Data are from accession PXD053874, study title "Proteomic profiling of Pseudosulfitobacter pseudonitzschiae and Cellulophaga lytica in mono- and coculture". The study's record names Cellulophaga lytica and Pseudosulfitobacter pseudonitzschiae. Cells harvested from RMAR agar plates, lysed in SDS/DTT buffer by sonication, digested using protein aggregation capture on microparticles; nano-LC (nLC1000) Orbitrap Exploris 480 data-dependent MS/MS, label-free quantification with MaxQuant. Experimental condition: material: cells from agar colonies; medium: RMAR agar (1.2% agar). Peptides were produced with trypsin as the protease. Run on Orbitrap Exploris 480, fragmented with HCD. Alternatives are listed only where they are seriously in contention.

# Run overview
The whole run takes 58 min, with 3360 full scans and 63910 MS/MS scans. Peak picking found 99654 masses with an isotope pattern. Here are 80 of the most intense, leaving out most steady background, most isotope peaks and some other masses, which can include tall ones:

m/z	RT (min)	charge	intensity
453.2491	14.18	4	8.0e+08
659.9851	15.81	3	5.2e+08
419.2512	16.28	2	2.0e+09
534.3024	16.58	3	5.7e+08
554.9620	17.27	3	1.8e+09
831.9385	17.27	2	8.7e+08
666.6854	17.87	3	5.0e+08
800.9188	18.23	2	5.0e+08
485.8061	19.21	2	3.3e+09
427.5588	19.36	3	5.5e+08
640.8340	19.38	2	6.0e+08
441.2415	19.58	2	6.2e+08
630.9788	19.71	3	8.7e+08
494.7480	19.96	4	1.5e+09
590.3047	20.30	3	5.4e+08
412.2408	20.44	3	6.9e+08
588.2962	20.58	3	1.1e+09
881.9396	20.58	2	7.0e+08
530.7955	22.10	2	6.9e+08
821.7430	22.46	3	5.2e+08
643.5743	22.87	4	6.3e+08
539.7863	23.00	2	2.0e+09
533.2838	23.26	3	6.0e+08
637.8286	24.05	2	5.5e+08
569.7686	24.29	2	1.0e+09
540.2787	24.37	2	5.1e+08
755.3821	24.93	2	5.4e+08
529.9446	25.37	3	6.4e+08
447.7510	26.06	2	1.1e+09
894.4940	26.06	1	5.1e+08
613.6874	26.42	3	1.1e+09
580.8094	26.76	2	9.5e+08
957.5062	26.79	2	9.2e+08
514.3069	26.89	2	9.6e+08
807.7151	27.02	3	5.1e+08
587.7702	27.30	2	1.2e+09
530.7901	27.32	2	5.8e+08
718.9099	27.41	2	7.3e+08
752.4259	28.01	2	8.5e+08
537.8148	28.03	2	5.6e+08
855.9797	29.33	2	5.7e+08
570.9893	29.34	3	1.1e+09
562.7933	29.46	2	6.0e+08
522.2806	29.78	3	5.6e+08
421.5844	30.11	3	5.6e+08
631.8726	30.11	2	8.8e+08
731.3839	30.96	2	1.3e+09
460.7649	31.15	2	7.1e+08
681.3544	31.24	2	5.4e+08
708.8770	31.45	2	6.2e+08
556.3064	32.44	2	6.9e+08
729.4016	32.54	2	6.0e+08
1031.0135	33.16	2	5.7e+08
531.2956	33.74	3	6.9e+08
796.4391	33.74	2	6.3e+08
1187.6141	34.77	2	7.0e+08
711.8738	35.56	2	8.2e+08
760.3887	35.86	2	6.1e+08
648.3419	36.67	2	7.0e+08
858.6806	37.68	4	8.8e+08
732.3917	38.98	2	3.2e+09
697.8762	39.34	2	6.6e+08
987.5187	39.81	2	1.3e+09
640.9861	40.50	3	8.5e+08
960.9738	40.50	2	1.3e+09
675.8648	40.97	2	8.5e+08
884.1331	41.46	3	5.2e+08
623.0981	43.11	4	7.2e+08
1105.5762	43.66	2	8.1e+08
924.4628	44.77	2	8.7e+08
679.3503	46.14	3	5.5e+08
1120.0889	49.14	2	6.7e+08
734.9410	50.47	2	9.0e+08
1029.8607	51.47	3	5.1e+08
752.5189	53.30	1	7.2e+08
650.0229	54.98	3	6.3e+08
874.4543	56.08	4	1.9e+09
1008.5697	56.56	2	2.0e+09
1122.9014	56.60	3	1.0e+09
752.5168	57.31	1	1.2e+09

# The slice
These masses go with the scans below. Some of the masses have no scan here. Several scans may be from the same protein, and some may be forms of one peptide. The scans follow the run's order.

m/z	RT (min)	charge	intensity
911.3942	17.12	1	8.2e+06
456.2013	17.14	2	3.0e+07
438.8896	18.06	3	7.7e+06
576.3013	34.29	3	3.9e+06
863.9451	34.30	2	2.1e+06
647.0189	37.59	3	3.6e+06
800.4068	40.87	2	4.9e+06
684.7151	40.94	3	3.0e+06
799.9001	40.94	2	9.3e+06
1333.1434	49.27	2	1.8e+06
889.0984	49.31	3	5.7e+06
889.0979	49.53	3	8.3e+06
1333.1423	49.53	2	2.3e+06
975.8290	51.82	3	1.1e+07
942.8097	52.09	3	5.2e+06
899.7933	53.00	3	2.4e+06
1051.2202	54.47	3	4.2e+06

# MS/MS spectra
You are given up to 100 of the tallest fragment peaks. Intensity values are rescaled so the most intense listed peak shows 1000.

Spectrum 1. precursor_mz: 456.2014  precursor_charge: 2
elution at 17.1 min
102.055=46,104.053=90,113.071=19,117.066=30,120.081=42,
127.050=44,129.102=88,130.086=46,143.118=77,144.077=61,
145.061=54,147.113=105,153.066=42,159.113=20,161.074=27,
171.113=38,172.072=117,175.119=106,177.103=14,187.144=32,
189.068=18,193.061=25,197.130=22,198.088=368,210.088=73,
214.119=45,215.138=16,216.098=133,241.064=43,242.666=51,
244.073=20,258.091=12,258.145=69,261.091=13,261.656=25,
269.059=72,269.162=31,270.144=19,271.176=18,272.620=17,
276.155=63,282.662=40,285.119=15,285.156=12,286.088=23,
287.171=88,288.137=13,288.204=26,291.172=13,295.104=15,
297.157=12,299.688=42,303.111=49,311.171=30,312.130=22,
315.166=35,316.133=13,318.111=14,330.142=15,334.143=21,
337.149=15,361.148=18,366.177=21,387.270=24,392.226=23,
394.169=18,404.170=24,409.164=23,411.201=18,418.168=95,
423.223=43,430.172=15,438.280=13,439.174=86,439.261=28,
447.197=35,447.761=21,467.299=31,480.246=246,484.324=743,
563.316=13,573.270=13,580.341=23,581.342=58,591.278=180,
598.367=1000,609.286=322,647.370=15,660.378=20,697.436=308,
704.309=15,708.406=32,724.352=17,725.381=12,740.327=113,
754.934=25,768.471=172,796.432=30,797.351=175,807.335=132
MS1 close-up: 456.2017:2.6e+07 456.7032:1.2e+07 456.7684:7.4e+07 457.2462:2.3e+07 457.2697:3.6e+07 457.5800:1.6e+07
Sequence: NGMEGFEK
Estimated confidence: very high, 99%
Source protein: Two component transcriptional regulator, winged helix family (Celly_3283, F0RF83)
Identified fragments: 147.113 is y1, 276.155 is y2, 423.223 is y3, 480.246 is y4, 609.286 is y5, 740.327 is y6, 797.351 is y7, 172.072 is b2, 303.111 is b3, 129.102 is y1-H2O, 130.086 is y1-NH3, 258.145 is y2-H2O, 591.278 is y5-H2O, 286.088 is b3-NH3, 144.077 is a2, 447.197 is precursor-H2O++, 318.111 is int. GME, 102.055 is imm. E, 104.053 is imm. M, 120.081 is imm. F
Likely co-fragmented peptide: GSAVNPVLR (2+), giving 145.061 is b2, 175.119 is y1, 216.098 is b3, 288.204 is y2, 315.166 is b4, 387.270 is y3, 484.324 is y4, 598.367 is y5, 697.436 is y6, 768.471 is y7

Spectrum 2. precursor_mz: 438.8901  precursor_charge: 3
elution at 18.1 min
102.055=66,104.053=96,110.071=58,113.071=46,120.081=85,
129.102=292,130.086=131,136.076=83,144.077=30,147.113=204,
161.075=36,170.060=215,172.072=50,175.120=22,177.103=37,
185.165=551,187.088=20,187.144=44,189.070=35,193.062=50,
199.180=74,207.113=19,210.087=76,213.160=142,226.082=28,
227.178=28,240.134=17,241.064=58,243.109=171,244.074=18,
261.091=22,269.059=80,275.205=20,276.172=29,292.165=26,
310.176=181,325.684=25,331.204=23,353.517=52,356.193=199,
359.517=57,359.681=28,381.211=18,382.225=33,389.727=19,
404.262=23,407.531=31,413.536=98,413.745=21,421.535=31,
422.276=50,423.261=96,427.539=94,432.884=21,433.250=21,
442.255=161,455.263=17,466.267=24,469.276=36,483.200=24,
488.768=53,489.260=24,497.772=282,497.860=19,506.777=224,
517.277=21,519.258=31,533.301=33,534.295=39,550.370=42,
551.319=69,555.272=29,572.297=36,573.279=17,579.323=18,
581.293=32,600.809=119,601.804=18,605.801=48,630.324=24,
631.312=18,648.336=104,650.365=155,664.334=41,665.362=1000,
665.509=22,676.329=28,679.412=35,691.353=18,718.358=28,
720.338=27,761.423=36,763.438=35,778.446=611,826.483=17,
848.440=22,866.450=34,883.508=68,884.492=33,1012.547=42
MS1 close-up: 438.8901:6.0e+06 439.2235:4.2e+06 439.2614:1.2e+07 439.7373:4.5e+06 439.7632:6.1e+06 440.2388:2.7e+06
Relative to scan 1, the neutral mass is about 403.26 Da heavier. Shared peaks include that scan's b2 and y1. Shifted by that mass: that scan's y2 to 679.412 (y5 here), y3 to 826.483 (y6 here), y4 to 883.508 (y7 here), y5 to 1012.547 (y8 here).
Sequence: NGMEGFEKFKK
Estimated confidence: very high, 99%
Source protein: Two component transcriptional regulator, winged helix family (Celly_3283, F0RF83)
Identified fragments: 147.113 is y1, 275.205 is y2, 422.276 is y3, 550.370 is y4, 679.412 is y5, 826.483 is y6, 413.745 is y6++, 883.508 is y7, 442.255 is y7++, 1012.547 is y8, 506.777 is y8++, 572.297 is y9++, 600.809 is y10++, 172.072 is b2, 129.102 is y1-H2O, 130.086 is y1-NH3, 331.204 is y5-H2O++, 433.250 is y7-H2O++, 497.772 is y8-H2O++, 144.077 is a2, 432.884 is precursor-H2O+++, 102.055 is imm. E, 104.053 is imm. M, 120.081 is imm. F
Likely co-fragmented peptide: VLNQIYK (2+), giving 213.160 is b2, 310.176 is y2, 423.261 is y3, 455.263 is b4, 551.319 is y4, 665.362 is y5, 778.446 is y6

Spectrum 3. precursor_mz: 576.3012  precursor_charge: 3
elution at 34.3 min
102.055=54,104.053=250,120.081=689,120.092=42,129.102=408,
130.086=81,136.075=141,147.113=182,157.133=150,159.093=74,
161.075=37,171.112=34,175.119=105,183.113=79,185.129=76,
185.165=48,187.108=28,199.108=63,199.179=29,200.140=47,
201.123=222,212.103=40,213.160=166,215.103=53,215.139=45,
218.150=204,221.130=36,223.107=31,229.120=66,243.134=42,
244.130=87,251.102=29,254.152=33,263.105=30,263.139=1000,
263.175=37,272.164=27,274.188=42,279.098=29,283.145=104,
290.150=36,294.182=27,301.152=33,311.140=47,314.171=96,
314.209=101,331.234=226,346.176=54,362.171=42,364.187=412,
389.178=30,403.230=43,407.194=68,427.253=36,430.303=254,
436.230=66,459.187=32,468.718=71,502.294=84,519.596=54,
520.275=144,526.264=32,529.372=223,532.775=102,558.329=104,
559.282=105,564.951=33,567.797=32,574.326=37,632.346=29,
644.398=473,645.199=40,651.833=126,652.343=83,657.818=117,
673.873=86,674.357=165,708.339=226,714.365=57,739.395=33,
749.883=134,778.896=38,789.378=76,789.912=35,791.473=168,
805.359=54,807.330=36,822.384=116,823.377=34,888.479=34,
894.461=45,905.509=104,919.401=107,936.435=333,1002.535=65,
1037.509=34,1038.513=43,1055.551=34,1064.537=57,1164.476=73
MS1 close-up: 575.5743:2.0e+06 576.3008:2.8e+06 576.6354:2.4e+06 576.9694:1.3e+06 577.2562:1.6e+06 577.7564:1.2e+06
Sequence: KDYLGMNNFDVVLAK
Estimated confidence: very high, 99%
Source protein: Two component transcriptional regulator, winged helix family (Celly_3283, F0RF83)
Identified fragments: 147.113 is y1, 218.150 is y2, 331.234 is y3, 430.303 is y4, 529.372 is y5, 644.398 is y6, 791.473 is y7, 905.509 is y8, 244.130 is b2, 407.194 is b3, 520.275 is b4, 708.339 is b6, 822.384 is b7, 468.718 is b8++, 129.102 is y1-H2O, 130.086 is y1-NH3, 200.140 is y2-H2O, 201.123 is y2-NH3, 314.209 is y3-NH3, 888.479 is y8-NH3, 1002.535 is y9-NH3, 652.343 is y12-NH3++, 389.178 is b3-H2O, 559.282 is b5-H2O, 805.359 is b7-NH3, 919.401 is b8-NH3, 157.133 is int. LA-CO, 171.112 is int. LG, 185.129 is int. LA, 185.165 is int. VL-CO, 187.108 is int. DV-CO, 213.160 is int. VL, 215.103 is int. DV, 251.102 is int. DY-CO, 263.105 is int. FD, 279.098 is int. DY, 314.171 is int. DVV, 362.171 is int. FDV, 427.253 is int. DVVL, 104.053 is imm. M, 120.081 is imm. F, 136.075 is imm. Y

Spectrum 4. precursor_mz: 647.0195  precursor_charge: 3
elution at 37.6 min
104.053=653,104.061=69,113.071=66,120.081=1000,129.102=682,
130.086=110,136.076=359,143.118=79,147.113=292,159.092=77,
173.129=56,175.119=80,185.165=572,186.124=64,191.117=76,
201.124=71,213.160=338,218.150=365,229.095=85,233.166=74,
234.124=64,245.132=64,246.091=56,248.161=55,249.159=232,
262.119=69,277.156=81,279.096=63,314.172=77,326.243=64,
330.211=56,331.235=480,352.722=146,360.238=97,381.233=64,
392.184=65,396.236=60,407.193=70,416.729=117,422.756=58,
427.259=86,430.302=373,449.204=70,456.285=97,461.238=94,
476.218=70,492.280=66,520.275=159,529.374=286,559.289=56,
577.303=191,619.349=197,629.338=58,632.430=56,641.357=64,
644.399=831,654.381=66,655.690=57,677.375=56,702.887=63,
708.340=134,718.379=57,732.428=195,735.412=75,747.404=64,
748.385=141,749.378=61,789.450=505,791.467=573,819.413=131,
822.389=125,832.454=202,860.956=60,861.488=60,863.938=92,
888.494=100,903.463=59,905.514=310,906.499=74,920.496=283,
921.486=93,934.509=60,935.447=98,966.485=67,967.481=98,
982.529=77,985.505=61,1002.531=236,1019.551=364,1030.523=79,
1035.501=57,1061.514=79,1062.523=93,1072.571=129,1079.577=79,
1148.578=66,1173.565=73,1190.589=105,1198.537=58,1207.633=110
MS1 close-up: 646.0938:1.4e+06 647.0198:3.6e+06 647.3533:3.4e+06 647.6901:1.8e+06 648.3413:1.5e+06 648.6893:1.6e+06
Against scan 3, this peptide measures about 212.15 Da heavier. Recurring here: scan 3's y1, y2, y3, y4, y5, y6, y7 and y8. Moved by the same mass: that scan's b2 to 456.285 (b4 here), b3 to 619.349 (b5 here), b4 to 732.428 (b6 here), b6 to 920.496 (b8 here).
Sequence: VLKDYLGMNNFDVVLAK
Estimated confidence: very high, 99%
Source protein: Two component transcriptional regulator, winged helix family (Celly_3283, F0RF83)
Identified fragments: 147.113 is y1, 218.150 is y2, 331.235 is y3, 430.302 is y4, 529.374 is y5, 644.399 is y6, 791.467 is y7, 396.236 is y7++, 905.514 is y8, 1019.551 is y9, 1207.633 is y11, 863.938 is y15++, 213.160 is b2, 456.285 is b4, 619.349 is b5, 732.428 is b6, 789.450 is b7, 920.496 is b8, 1148.578 is b10, 129.102 is y1-H2O, 130.086 is y1-NH3, 201.124 is y2-NH3, 888.494 is y8-NH3, 1002.531 is y9-NH3, 1190.589 is y11-NH3, 903.463 is b8-NH3, 185.165 is a2, 229.095 is int. NN, 234.124 is int. NF-CO, 246.091 is int. MN, 249.159 is int. YL-CO, 262.119 is int. NF, 277.156 is int. YL, 279.096 is int. DY, 314.172 is int. DVV, 392.184 is int. DYL, 407.193 is int. KDY, 449.204 is int. DYLG, 461.238 is int. FDVV, 476.218 is int. NFDV, 520.275 is int. LKDY, 104.053 is imm. M, 120.081 is imm. F, 136.076 is imm. Y

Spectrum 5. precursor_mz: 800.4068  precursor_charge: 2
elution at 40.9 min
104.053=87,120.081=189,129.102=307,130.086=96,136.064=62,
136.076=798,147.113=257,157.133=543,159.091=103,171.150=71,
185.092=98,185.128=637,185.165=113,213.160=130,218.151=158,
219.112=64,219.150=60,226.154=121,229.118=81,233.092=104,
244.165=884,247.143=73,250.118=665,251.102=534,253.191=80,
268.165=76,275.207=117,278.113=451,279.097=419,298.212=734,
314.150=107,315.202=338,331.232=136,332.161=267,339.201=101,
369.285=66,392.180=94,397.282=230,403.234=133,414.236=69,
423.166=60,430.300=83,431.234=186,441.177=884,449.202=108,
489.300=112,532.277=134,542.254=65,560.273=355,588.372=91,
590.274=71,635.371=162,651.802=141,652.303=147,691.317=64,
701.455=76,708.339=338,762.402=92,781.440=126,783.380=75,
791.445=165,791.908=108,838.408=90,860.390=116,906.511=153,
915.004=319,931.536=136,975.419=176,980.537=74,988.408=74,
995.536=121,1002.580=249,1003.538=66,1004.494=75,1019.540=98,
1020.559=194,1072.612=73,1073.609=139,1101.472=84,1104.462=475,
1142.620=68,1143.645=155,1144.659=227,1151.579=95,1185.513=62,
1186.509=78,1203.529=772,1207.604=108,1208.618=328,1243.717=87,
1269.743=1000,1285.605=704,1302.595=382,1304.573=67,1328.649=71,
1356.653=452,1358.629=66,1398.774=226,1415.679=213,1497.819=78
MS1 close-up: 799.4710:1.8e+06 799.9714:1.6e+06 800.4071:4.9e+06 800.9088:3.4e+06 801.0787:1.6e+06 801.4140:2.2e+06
Sequence: DYLGMNNFDVVLAK isolated at M+1
Estimated confidence: high, 85%
Source protein: Two component transcriptional regulator, winged helix family (Celly_3283, F0RF83)
Identified fragments: 147.113 is y1, 218.151 is y2, 331.232 is y3, 430.300 is y4, 1019.540 is y9, 1207.604 is y11, 279.097 is b2, 392.180 is b3, 449.202 is b4, 129.102 is y1-H2O, 130.086 is y1-NH3, 251.102 is a2, 104.053 is imm. M, 120.081 is imm. F, 136.076 is imm. Y

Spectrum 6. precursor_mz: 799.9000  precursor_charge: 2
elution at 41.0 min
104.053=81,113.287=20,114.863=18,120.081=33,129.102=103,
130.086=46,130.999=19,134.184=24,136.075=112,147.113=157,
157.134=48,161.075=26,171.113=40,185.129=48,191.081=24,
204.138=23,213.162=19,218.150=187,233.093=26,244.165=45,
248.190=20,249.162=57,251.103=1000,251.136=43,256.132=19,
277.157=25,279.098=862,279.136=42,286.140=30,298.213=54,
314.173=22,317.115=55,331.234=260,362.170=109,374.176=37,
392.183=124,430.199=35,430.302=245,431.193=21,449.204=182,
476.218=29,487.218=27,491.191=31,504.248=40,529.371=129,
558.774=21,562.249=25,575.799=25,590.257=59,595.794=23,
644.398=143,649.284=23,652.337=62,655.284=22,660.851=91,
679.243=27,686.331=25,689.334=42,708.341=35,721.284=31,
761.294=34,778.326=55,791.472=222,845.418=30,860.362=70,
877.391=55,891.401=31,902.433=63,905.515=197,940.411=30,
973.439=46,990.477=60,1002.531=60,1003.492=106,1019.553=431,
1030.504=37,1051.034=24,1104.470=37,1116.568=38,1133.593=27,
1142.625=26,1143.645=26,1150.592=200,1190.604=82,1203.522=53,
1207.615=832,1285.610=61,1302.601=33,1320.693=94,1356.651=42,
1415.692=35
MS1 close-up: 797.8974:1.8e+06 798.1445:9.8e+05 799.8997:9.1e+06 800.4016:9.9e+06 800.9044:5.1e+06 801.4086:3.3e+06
Against scan 3, the neutral mass is about 128.10 Da lighter. Shared peaks include scan 3's y1, y2, y3, y4, y5, y6, y7 and y8. Moved by the same mass: scan 3's b3 to 279.098 (b2 here), b4 to 392.183 (b3 here).
Sequence: DYLGMNNFDVVLAK
Estimated confidence: very high, 99%
Source protein: Two component transcriptional regulator, winged helix family (Celly_3283, F0RF83)
Identified fragments: 147.113 is y1, 218.150 is y2, 331.234 is y3, 430.302 is y4, 529.371 is y5, 644.398 is y6, 791.472 is y7, 905.515 is y8, 1019.553 is y9, 1150.592 is y10, 575.799 is y10++, 1207.615 is y11, 1320.693 is y12, 660.851 is y12++, 279.098 is b2, 392.183 is b3, 449.204 is b4, 129.102 is y1-H2O, 130.086 is y1-NH3, 1002.531 is y9-NH3, 595.794 is y11-NH3++, 652.337 is y12-NH3++, 374.176 is b3-H2O, 431.193 is b4-H2O, 251.103 is a2, 157.134 is int. LA-CO, 171.113 is int. LG, 185.129 is int. LA, 213.162 is int. VL, 249.162 is int. YL-CO, 277.157 is int. YL, 314.173 is int. DVV, 362.170 is int. FDV, 476.218 is int. NFDV, 491.191 is int. NNFD, 104.053 is imm. M, 120.081 is imm. F, 136.075 is imm. Y

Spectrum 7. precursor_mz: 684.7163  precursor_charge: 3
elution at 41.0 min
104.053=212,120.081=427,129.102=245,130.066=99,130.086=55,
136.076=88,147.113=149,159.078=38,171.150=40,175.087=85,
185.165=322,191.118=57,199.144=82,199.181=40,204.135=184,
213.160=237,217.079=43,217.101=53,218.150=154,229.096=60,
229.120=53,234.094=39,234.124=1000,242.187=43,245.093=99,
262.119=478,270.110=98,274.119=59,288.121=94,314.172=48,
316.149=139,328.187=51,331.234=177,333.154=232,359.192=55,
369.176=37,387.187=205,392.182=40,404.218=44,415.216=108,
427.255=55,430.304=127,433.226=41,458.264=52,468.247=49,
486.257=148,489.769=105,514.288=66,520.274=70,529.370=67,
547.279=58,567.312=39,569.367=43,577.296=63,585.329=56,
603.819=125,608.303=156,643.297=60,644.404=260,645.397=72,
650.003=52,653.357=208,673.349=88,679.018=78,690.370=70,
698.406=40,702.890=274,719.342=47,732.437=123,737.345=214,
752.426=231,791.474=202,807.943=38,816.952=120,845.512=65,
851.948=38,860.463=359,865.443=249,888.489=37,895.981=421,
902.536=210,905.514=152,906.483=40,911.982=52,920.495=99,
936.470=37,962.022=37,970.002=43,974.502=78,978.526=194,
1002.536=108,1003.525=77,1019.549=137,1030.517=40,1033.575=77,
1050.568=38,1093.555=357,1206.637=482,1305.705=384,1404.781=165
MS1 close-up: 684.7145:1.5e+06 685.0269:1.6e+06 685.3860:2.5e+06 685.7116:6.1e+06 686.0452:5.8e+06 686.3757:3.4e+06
Relative to scan 4, this peptide measures about 113.09 Da heavier. The peaks in common include scan 4's y2, y3, y4, y5, y6, y7, y8 and y9. Moved by the same mass: scan 4's b4 to 569.367 (b5 here), b5 to 732.437 (b6 here), b6 to 845.512 (b7 here), b7 to 902.536 (b8 here), b8 to 1033.575 (b9 here).
Sequence: IVLKDYLGMNNFDVVLAK
Estimated confidence: very high, 99%
Source protein: Two component transcriptional regulator, winged helix family (Celly_3283, F0RF83)
Identified fragments: 147.113 is y1, 218.150 is y2, 331.234 is y3, 430.304 is y4, 529.370 is y5, 644.404 is y6, 791.474 is y7, 905.514 is y8, 1019.549 is y9, 920.495 is y16++, 213.160 is b2, 569.367 is b5, 732.437 is b6, 845.512 is b7, 902.536 is b8, 1033.575 is b9, 129.102 is y1-H2O, 130.086 is y1-NH3, 888.489 is y8-NH3, 1002.536 is y9-NH3, 911.982 is y16-NH3++, 185.165 is a2, 314.172 is int. DVV, 392.182 is int. DYL, 427.255 is int. DVVL, 520.274 is int. LKDY, 104.053 is imm. M, 120.081 is imm. F, 136.076 is imm. Y

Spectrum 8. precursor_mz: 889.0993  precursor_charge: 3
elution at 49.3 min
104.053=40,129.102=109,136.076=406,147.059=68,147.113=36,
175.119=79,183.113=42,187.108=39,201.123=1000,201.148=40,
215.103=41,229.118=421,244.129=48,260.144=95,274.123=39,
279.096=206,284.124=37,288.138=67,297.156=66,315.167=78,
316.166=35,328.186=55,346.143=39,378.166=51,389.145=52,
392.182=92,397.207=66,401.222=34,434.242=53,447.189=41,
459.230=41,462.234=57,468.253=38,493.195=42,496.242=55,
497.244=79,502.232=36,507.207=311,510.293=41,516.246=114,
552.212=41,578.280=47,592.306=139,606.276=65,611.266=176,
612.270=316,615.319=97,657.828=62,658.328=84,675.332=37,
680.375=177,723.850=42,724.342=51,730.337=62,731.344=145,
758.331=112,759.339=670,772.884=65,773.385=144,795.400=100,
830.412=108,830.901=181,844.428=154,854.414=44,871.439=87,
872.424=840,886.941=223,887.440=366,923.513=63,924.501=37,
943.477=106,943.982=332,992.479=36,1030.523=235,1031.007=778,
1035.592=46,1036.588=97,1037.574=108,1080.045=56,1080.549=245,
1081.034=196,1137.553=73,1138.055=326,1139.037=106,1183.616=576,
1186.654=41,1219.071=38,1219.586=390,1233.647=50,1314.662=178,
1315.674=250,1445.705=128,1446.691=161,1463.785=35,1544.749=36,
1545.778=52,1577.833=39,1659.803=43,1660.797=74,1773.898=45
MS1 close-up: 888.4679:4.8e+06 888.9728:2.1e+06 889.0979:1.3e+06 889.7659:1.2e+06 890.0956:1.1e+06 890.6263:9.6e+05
Sequence: DIYDVC[+71.0371]ILDVMMPYKDGYTLAR
Estimated confidence: high, 90%
Source protein: Two component transcriptional regulator, winged helix family (Celly_3283, F0RF83)
Identified fragments: 175.119 is y1, 680.375 is y6, 795.400 is y7, 923.513 is y8, 1183.616 is y10, 592.306 is y10++, 1314.662 is y11, 657.828 is y11++, 1445.705 is y12, 1544.749 is y13, 772.884 is y13++, 1659.803 is y14, 830.412 is y14++, 886.941 is y15++, 943.477 is y16++, 1030.523 is y17++, 1080.045 is y18++, 1137.553 is y19++, 1219.071 is y20++, 229.118 is b2, 392.182 is b3, 507.207 is b4, 606.276 is b5, 201.123 is a2, 578.280 is a5, 328.186 is int. LDV, 346.143 is int. DVM, 378.166 is int. YDV, 401.222 is int. C[+71.0371]IL, 459.230 is int. LDVM, 502.232 is int. DVC[+71.0371]I, 516.246 is int. C[+71.0371]ILD, 552.212 is int. YDVC[+71.0371], 104.053 is imm. M, 136.076 is imm. Y, 658.328 is y11++ isotope, 887.440 is y15++ isotope, 1315.674 is y11 isotope, 1660.797 is y14 isotope

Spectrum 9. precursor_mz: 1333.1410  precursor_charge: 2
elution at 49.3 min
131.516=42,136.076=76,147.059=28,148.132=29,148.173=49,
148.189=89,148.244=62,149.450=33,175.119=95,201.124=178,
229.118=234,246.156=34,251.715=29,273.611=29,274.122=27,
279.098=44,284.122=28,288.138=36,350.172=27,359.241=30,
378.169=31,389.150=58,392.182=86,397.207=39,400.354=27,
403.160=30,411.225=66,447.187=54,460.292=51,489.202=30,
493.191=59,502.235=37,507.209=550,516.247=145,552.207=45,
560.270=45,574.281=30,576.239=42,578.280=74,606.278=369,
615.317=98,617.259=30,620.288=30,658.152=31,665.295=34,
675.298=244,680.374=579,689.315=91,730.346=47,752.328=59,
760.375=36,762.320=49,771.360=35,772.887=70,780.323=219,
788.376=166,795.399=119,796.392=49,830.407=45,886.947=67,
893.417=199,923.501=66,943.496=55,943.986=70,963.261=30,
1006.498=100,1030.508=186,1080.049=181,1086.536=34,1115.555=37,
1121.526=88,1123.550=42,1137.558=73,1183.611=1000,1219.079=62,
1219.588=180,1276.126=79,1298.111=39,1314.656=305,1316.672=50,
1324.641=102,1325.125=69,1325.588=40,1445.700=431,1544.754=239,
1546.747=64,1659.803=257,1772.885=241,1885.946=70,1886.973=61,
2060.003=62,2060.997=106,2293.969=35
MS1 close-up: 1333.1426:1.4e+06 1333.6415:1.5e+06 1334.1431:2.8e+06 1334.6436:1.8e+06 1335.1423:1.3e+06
Same neutral mass as scan 8, in a different charge state and at about the same time. Recurring here: that scan's y14, y14++, y15++, y16++, y17++, y18++, y19++ and y20++.
Sequence: DIYDVC[+71.0371]ILDVMMPYKDGYTLAR
Estimated confidence: high, 90%
Source protein: Two component transcriptional regulator, winged helix family (Celly_3283, F0RF83)
Identified fragments: 175.119 is y1, 246.156 is y2, 359.241 is y3, 460.292 is y4, 680.374 is y6, 795.399 is y7, 923.501 is y8, 1183.611 is y10, 1314.656 is y11, 1445.700 is y12, 1544.754 is y13, 772.887 is y13++, 1659.803 is y14, 830.407 is y14++, 1772.885 is y15, 886.947 is y15++, 1885.946 is y16, 943.496 is y16++, 2060.003 is y17, 1030.508 is y17++, 1080.049 is y18++, 1137.558 is y19++, 1219.079 is y20++, 229.118 is b2, 392.182 is b3, 507.209 is b4, 606.278 is b5, 780.323 is b6, 893.417 is b7, 1006.498 is b8, 1121.526 is b9, 489.202 is b4-H2O, 762.320 is b6-H2O, 201.124 is a2, 578.280 is a5, 752.328 is a6, 1324.641 is precursor-NH3++, 274.122 is int. VC[+71.0371], 279.098 is int. YD, 288.138 is int. C[+71.0371]I, 378.169 is int. YDV, 389.150 is int. DVC[+71.0371], 502.235 is int. DVC[+71.0371]I, 516.247 is int. C[+71.0371]ILD, 136.076 is imm. Y, 2060.997 is y17 isotope

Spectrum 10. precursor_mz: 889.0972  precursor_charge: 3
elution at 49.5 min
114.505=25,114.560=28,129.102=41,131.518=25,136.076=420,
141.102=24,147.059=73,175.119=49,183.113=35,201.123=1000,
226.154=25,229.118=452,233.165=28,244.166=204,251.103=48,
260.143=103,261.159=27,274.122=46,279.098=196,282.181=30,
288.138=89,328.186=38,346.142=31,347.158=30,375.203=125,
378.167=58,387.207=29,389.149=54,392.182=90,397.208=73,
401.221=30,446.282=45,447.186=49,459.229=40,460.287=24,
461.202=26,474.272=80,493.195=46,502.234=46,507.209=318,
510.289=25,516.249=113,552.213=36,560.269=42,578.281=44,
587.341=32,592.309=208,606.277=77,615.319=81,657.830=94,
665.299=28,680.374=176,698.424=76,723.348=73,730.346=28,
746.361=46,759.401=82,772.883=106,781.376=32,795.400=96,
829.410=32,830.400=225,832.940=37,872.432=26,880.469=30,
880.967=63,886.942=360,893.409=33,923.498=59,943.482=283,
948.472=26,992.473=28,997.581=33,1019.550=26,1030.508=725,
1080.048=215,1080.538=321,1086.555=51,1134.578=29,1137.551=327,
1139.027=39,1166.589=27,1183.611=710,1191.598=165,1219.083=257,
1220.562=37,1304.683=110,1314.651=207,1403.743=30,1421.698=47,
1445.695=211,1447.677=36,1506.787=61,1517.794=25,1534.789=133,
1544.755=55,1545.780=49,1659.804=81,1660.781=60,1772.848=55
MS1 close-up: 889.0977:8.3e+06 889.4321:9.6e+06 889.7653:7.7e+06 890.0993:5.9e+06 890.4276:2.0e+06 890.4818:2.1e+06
Same neutral mass as scan 9, in a different charge state and at about the same time. Shared peaks include that scan's y13++, y14++, y15++, y16++, y17++, y18++, y19++ and y20++.
Sequence: DIYDVC[+71.0371]ILDVMMPYKDGYTLAR
Estimated confidence: high, 90%
Source protein: Two component transcriptional regulator, winged helix family (Celly_3283, F0RF83)
Identified fragments: 175.119 is y1, 460.287 is y4, 680.374 is y6, 795.400 is y7, 923.498 is y8, 1086.555 is y9, 1183.611 is y10, 592.309 is y10++, 1314.651 is y11, 657.830 is y11++, 1445.695 is y12, 723.348 is y12++, 1544.755 is y13, 772.883 is y13++, 830.400 is y14++, 886.942 is y15++, 943.482 is y16++, 1030.508 is y17++, 1080.048 is y18++, 1137.551 is y19++, 1219.083 is y20++, 229.118 is b2, 392.182 is b3, 507.209 is b4, 606.277 is b5, 893.409 is b7, 1166.589 is y10-NH3, 201.123 is a2, 578.281 is a5, 251.103 is int. YD-CO, 260.143 is int. C[+71.0371]I-CO, 274.122 is int. VC[+71.0371], 279.098 is int. YD, 288.138 is int. C[+71.0371]I, 328.186 is int. LDV, 346.142 is int. DVM, 378.167 is int. YDV, 387.207 is int. VC[+71.0371]I, 389.149 is int. DVC[+71.0371], 401.221 is int. C[+71.0371]IL, 459.229 is int. LDVM, 502.234 is int. DVC[+71.0371]I, 516.249 is int. C[+71.0371]ILD, 552.213 is int. YDVC[+71.0371], 136.076 is imm. Y

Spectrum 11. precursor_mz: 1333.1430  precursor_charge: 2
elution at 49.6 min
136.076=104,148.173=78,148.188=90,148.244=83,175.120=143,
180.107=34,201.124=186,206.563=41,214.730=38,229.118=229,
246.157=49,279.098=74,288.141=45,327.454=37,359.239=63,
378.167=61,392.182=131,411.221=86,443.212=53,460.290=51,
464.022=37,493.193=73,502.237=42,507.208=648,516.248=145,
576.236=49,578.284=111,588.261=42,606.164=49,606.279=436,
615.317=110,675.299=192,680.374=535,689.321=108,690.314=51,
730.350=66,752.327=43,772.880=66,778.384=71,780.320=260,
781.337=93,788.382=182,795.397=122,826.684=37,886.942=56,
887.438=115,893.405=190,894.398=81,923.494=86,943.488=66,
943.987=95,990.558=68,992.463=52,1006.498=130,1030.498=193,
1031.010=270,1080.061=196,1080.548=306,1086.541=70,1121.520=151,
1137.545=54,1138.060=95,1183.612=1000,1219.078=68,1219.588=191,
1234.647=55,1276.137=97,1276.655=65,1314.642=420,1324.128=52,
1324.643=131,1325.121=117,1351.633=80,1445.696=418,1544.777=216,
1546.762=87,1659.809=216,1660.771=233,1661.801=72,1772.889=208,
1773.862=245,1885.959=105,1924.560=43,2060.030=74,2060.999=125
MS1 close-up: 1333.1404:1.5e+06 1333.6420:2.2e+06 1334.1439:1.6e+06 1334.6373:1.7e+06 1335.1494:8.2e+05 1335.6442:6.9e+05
The same neutral mass as scan 10, at another charge and at about the same time. Shared peaks include scan 10's y12, y13, y13++, y15++, y16++, y17++, y19++ and y20++.
Sequence: DIYDVC[+71.0371]ILDVMMPYKDGYTLAR
Estimated confidence: high, 90%
Source protein: Two component transcriptional regulator, winged helix family (Celly_3283, F0RF83)
Identified fragments: 175.120 is y1, 246.157 is y2, 359.239 is y3, 460.290 is y4, 680.374 is y6, 795.397 is y7, 923.494 is y8, 1086.541 is y9, 1183.612 is y10, 1314.642 is y11, 1445.696 is y12, 1544.777 is y13, 772.880 is y13++, 1659.809 is y14, 1772.889 is y15, 886.942 is y15++, 1885.959 is y16, 943.488 is y16++, 2060.030 is y17, 1030.498 is y17++, 1137.545 is y19++, 1219.078 is y20++, 229.118 is b2, 392.182 is b3, 507.208 is b4, 606.279 is b5, 780.320 is b6, 893.405 is b7, 1006.498 is b8, 1121.520 is b9, 1351.633 is b11, 778.384 is y7-NH3, 588.261 is b5-H2O, 201.124 is a2, 578.284 is a5, 752.327 is a6, 1324.128 is precursor-H2O++, 1324.643 is precursor-NH3++, 279.098 is int. YD, 288.141 is int. C[+71.0371]I, 378.167 is int. YDV, 502.237 is int. DVC[+71.0371]I, 516.248 is int. C[+71.0371]ILD, 136.076 is imm. Y, 887.438 is y15++ isotope, 943.987 is y16++ isotope, 1219.588 is y20++ isotope

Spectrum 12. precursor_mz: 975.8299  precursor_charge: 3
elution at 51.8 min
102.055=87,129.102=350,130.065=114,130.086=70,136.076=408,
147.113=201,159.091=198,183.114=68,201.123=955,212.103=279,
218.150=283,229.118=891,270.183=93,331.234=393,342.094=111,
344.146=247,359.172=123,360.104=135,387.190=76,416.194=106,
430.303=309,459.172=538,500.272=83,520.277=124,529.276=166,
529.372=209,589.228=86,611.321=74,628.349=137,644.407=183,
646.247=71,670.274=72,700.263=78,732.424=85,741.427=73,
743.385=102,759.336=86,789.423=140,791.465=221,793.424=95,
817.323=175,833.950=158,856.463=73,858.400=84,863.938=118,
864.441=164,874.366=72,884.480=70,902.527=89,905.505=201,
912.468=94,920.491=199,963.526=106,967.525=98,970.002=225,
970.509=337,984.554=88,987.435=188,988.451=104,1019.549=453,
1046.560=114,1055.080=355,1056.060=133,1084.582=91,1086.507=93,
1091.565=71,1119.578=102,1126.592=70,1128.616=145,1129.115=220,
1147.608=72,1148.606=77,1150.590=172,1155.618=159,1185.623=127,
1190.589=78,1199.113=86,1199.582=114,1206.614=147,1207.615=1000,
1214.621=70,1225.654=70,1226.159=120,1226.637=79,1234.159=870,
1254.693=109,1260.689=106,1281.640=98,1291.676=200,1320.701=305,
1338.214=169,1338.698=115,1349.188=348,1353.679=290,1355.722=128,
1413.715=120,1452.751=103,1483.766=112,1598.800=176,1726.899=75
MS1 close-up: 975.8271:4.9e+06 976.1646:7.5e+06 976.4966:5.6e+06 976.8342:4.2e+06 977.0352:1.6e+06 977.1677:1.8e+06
Relative to scan 7, the neutral mass is about 873.34 Da heavier. Shared peaks include scan 7's y3, y4, y5, y6, y7, y8, y9 and y16++. Shifted by that mass: that scan's b2 to 1086.507 (b10 here).
Sequence: VEDDPNFGIVLKDYLGMNNFDVVLAK
Estimated confidence: very high, 99%
Source protein: Two component transcriptional regulator, winged helix family (Celly_3283, F0RF83)
Identified fragments: 147.113 is y1, 218.150 is y2, 331.234 is y3, 430.303 is y4, 529.372 is y5, 644.407 is y6, 791.465 is y7, 905.505 is y8, 1019.549 is y9, 1150.590 is y10, 1207.615 is y11, 1320.701 is y12, 1483.766 is y13, 1598.800 is y14, 1726.899 is y15, 863.938 is y15++, 920.491 is y16++, 970.002 is y17++, 1055.080 is y19++, 1128.616 is y20++, 1185.623 is y21++, 1234.159 is y22++, 1291.676 is y23++, 1349.188 is y24++, 1413.715 is y25++, 229.118 is b2, 344.146 is b3, 459.172 is b4, 670.274 is b6, 817.323 is b7, 874.366 is b8, 987.435 is b9, 1086.507 is b10, 1199.582 is b11, 129.102 is y1-H2O, 130.086 is y1-NH3, 1190.589 is y11-NH3, 1046.560 is y19-NH3++, 1225.654 is y22-NH3++, 201.123 is a2, 212.103 is int. PN, 270.183 is int. GIV, 342.094 is int. EDD-H2O, 359.172 is int. PNF, 360.104 is int. EDD, 416.194 is int. PNFG, 520.277 is int. LKDY, 529.276 is int. PNFGI, 628.349 is int. PNFGIV, 102.055 is imm. E, 136.076 is imm. Y, 864.441 is y15++ isotope, 970.509 is y17++ isotope, 1129.115 is y20++ isotope, 1226.159 is y22-NH3++ isotope

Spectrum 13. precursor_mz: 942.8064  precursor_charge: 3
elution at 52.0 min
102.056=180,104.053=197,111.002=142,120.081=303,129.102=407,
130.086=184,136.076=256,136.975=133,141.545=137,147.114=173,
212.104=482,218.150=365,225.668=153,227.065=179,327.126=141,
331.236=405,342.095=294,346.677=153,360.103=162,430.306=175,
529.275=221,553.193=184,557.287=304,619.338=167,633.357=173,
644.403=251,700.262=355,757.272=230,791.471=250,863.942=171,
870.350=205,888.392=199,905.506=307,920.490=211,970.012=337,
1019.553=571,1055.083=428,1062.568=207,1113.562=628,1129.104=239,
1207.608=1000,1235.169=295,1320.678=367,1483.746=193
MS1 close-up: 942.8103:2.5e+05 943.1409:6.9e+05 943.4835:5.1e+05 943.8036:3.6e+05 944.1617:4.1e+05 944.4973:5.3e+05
Compared with scan 12, the neutral mass is about 99.07 Da lighter. The peaks in common include scan 12's y9, y11, y12, y13, y15++, y16++, y17++ and y19++. Moved by the same mass: that scan's b4 to 360.103 (b3 here).
Sequence: EDDPNFGIVLKDYLGMNNFDVVLAK
Estimated confidence: very high, 99%
Source protein: Two component transcriptional regulator, winged helix family (Celly_3283, F0RF83)
Identified fragments: 147.114 is y1, 218.150 is y2, 331.236 is y3, 430.306 is y4, 644.403 is y6, 791.471 is y7, 905.506 is y8, 1019.553 is y9, 1207.608 is y11, 1320.678 is y12, 1483.746 is y13, 863.942 is y15++, 920.490 is y16++, 970.012 is y17++, 1055.083 is y19++, 360.103 is b3, 129.102 is y1-H2O, 130.086 is y1-NH3, 227.065 is b2-H2O, 342.095 is b3-H2O, 553.193 is b5-H2O, 700.262 is b6-H2O, 757.272 is b7-H2O, 870.350 is b8-H2O, 102.056 is a1, 212.104 is int. PN, 529.275 is int. PNFGI, 104.053 is imm. M, 120.081 is imm. F, 136.076 is imm. Y

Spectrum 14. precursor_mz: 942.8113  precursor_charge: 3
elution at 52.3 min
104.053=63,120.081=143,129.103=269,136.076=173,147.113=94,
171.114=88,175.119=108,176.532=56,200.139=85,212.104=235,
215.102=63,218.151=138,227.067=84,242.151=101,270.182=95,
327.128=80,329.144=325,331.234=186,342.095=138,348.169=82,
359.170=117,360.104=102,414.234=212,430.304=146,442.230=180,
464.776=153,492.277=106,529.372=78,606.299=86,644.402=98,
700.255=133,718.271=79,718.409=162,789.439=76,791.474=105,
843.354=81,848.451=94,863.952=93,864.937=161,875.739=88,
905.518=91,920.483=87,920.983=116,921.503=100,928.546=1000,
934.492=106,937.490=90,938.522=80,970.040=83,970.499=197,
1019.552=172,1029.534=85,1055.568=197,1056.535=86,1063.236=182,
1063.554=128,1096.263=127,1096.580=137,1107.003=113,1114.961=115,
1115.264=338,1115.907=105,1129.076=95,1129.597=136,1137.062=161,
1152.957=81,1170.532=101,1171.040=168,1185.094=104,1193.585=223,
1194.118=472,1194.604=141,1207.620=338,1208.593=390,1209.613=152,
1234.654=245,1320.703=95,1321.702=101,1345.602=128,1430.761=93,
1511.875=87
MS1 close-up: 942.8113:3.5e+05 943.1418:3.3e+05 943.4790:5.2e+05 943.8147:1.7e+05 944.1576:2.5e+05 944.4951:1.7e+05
Same precursor as scan 13 and at about the same time. The peaks in common include scan 13's y6, y7, y8, y9, y11, y12, y15++ and y16++.
Sequence: EDDPNFGIVLKDYLGMNNFDVVLAK
Estimated confidence: very high, 99%
Source protein: Two component transcriptional regulator, winged helix family (Celly_3283, F0RF83)
Identified fragments: 147.113 is y1, 218.151 is y2, 331.234 is y3, 430.304 is y4, 529.372 is y5, 644.402 is y6, 791.474 is y7, 905.518 is y8, 1019.552 is y9, 1207.620 is y11, 1320.703 is y12, 863.952 is y15++, 920.483 is y16++, 970.040 is y17++, 360.104 is b3, 718.271 is b6, 129.103 is y1-H2O, 200.139 is y2-H2O, 227.067 is b2-H2O, 342.095 is b3-H2O, 700.255 is b6-H2O, 606.299 is b11-NH3++, 270.182 is int. GIV, 359.170 is int. PNF, 104.053 is imm. M, 120.081 is imm. F, 136.076 is imm. Y, 920.983 is y16++ isotope, 1321.702 is y12 isotope

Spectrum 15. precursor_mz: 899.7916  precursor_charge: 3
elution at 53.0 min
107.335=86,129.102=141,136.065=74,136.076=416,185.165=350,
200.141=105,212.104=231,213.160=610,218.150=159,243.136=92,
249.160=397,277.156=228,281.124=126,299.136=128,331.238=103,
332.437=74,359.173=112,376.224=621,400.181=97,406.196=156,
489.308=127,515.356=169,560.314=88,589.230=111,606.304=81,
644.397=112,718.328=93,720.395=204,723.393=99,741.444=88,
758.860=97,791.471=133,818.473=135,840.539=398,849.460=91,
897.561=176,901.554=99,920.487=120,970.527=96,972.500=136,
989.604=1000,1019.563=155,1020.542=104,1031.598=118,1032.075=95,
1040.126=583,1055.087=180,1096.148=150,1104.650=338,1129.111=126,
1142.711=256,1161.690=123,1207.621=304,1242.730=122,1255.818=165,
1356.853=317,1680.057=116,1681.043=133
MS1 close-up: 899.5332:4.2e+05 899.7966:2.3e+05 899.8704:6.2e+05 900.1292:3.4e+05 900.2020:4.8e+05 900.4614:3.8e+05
Relative to scan 13, this peptide measures about 129.04 Da lighter. Shared peaks include scan 13's y2, y3, y6, y7, y9, y11, y16++ and y19++.
Sequence: DDPNFGIVLKDYLGMNNFDVVLAK
Estimated confidence: high, 90%
Source protein: Two component transcriptional regulator, winged helix family (Celly_3283, F0RF83)
Identified fragments: 218.150 is y2, 331.238 is y3, 644.397 is y6, 791.471 is y7, 1019.563 is y9, 1207.621 is y11, 920.487 is y16++, 1055.087 is y19++, 589.230 is b5, 129.102 is y1-H2O, 200.141 is y2-H2O, 136.076 is imm. Y

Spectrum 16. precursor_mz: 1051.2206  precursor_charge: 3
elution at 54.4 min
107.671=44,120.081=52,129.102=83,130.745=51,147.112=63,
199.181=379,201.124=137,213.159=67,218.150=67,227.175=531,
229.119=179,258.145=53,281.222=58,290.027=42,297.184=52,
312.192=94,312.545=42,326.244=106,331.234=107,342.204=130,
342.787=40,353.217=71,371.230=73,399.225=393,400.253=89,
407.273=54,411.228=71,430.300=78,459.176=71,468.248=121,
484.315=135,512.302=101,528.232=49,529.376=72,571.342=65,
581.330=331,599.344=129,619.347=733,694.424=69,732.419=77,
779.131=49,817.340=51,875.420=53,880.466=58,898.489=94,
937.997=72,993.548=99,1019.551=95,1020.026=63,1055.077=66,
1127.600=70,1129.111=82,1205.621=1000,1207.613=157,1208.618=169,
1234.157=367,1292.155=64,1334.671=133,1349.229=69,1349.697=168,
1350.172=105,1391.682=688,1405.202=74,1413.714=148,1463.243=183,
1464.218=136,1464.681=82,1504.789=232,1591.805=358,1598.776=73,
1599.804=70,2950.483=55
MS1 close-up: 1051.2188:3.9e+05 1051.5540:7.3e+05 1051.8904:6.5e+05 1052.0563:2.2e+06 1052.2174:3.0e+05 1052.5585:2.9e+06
Compared with scan 12, the neutral mass is about 226.17 Da heavier. Recurring here: scan 12's y4, y5, y9, y11, y14, y19++, y22++ and y25++.
Sequence: LLVEDDPNFGIVLKDYLGMNNFDVVLAK
Estimated confidence: high, 90%
Source protein: Two component transcriptional regulator, winged helix family (Celly_3283, F0RF83)
Identified fragments: 147.112 is y1, 218.150 is y2, 331.234 is y3, 430.300 is y4, 529.376 is y5, 1019.551 is y9, 1207.613 is y11, 1598.776 is y14, 1055.077 is y19++, 1234.157 is y22++, 1413.714 is y25++, 1463.243 is y26++, 227.175 is b2, 326.244 is b3, 129.102 is y1-H2O, 201.124 is y2-NH3, 1405.202 is y25-NH3++, 199.181 is a2, 342.204 is int. LVE, 120.081 is imm. F, 1208.618 is y11 isotope

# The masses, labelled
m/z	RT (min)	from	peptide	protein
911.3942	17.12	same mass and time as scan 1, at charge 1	NGMEGFEK	Two component transcriptional regulator, winged helix family (F0RF83)
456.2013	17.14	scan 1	NGMEGFEK	Two component transcriptional regulator, winged helix family (F0RF83)
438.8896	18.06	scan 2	NGMEGFEKFKK	Two component transcriptional regulator, winged helix family (F0RF83)
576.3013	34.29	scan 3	KDYLGMNNFDVVLAK	Two component transcriptional regulator, winged helix family (F0RF83)
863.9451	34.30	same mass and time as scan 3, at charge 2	KDYLGMNNFDVVLAK	Two component transcriptional regulator, winged helix family (F0RF83)
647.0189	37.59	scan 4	VLKDYLGMNNFDVVLAK	Two component transcriptional regulator, winged helix family (F0RF83)
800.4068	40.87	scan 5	DYLGMNNFDVVLAK isolated at M+1	Two component transcriptional regulator, winged helix family (F0RF83)
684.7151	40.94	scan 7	IVLKDYLGMNNFDVVLAK	Two component transcriptional regulator, winged helix family (F0RF83)
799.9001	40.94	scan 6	DYLGMNNFDVVLAK	Two component transcriptional regulator, winged helix family (F0RF83)
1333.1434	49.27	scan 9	DIYDVC[+71.0371]ILDVMMPYKDGYTLAR	Two component transcriptional regulator, winged helix family (F0RF83)
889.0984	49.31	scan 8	DIYDVC[+71.0371]ILDVMMPYKDGYTLAR	Two component transcriptional regulator, winged helix family (F0RF83)
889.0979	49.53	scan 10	DIYDVC[+71.0371]ILDVMMPYKDGYTLAR	Two component transcriptional regulator, winged helix family (F0RF83)
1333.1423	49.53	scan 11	DIYDVC[+71.0371]ILDVMMPYKDGYTLAR	Two component transcriptional regulator, winged helix family (F0RF83)
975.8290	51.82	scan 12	VEDDPNFGIVLKDYLGMNNFDVVLAK	Two component transcriptional regulator, winged helix family (F0RF83)
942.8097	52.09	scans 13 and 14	EDDPNFGIVLKDYLGMNNFDVVLAK	Two component transcriptional regulator, winged helix family (F0RF83)
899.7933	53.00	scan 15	DDPNFGIVLKDYLGMNNFDVVLAK	Two component transcriptional regulator, winged helix family (F0RF83)
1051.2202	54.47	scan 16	LLVEDDPNFGIVLKDYLGMNNFDVVLAK	Two component transcriptional regulator, winged helix family (F0RF83)

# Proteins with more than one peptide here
- Scans 1, 2, 3, 4, 5, 6, 7, 8, 9, 10, 11, 12, 13, 14, 15 and 16: 11 peptides of Two component transcriptional regulator, winged helix family (Celly_3283, F0RF83). These scans cover residues 9-69 of its 238 residues.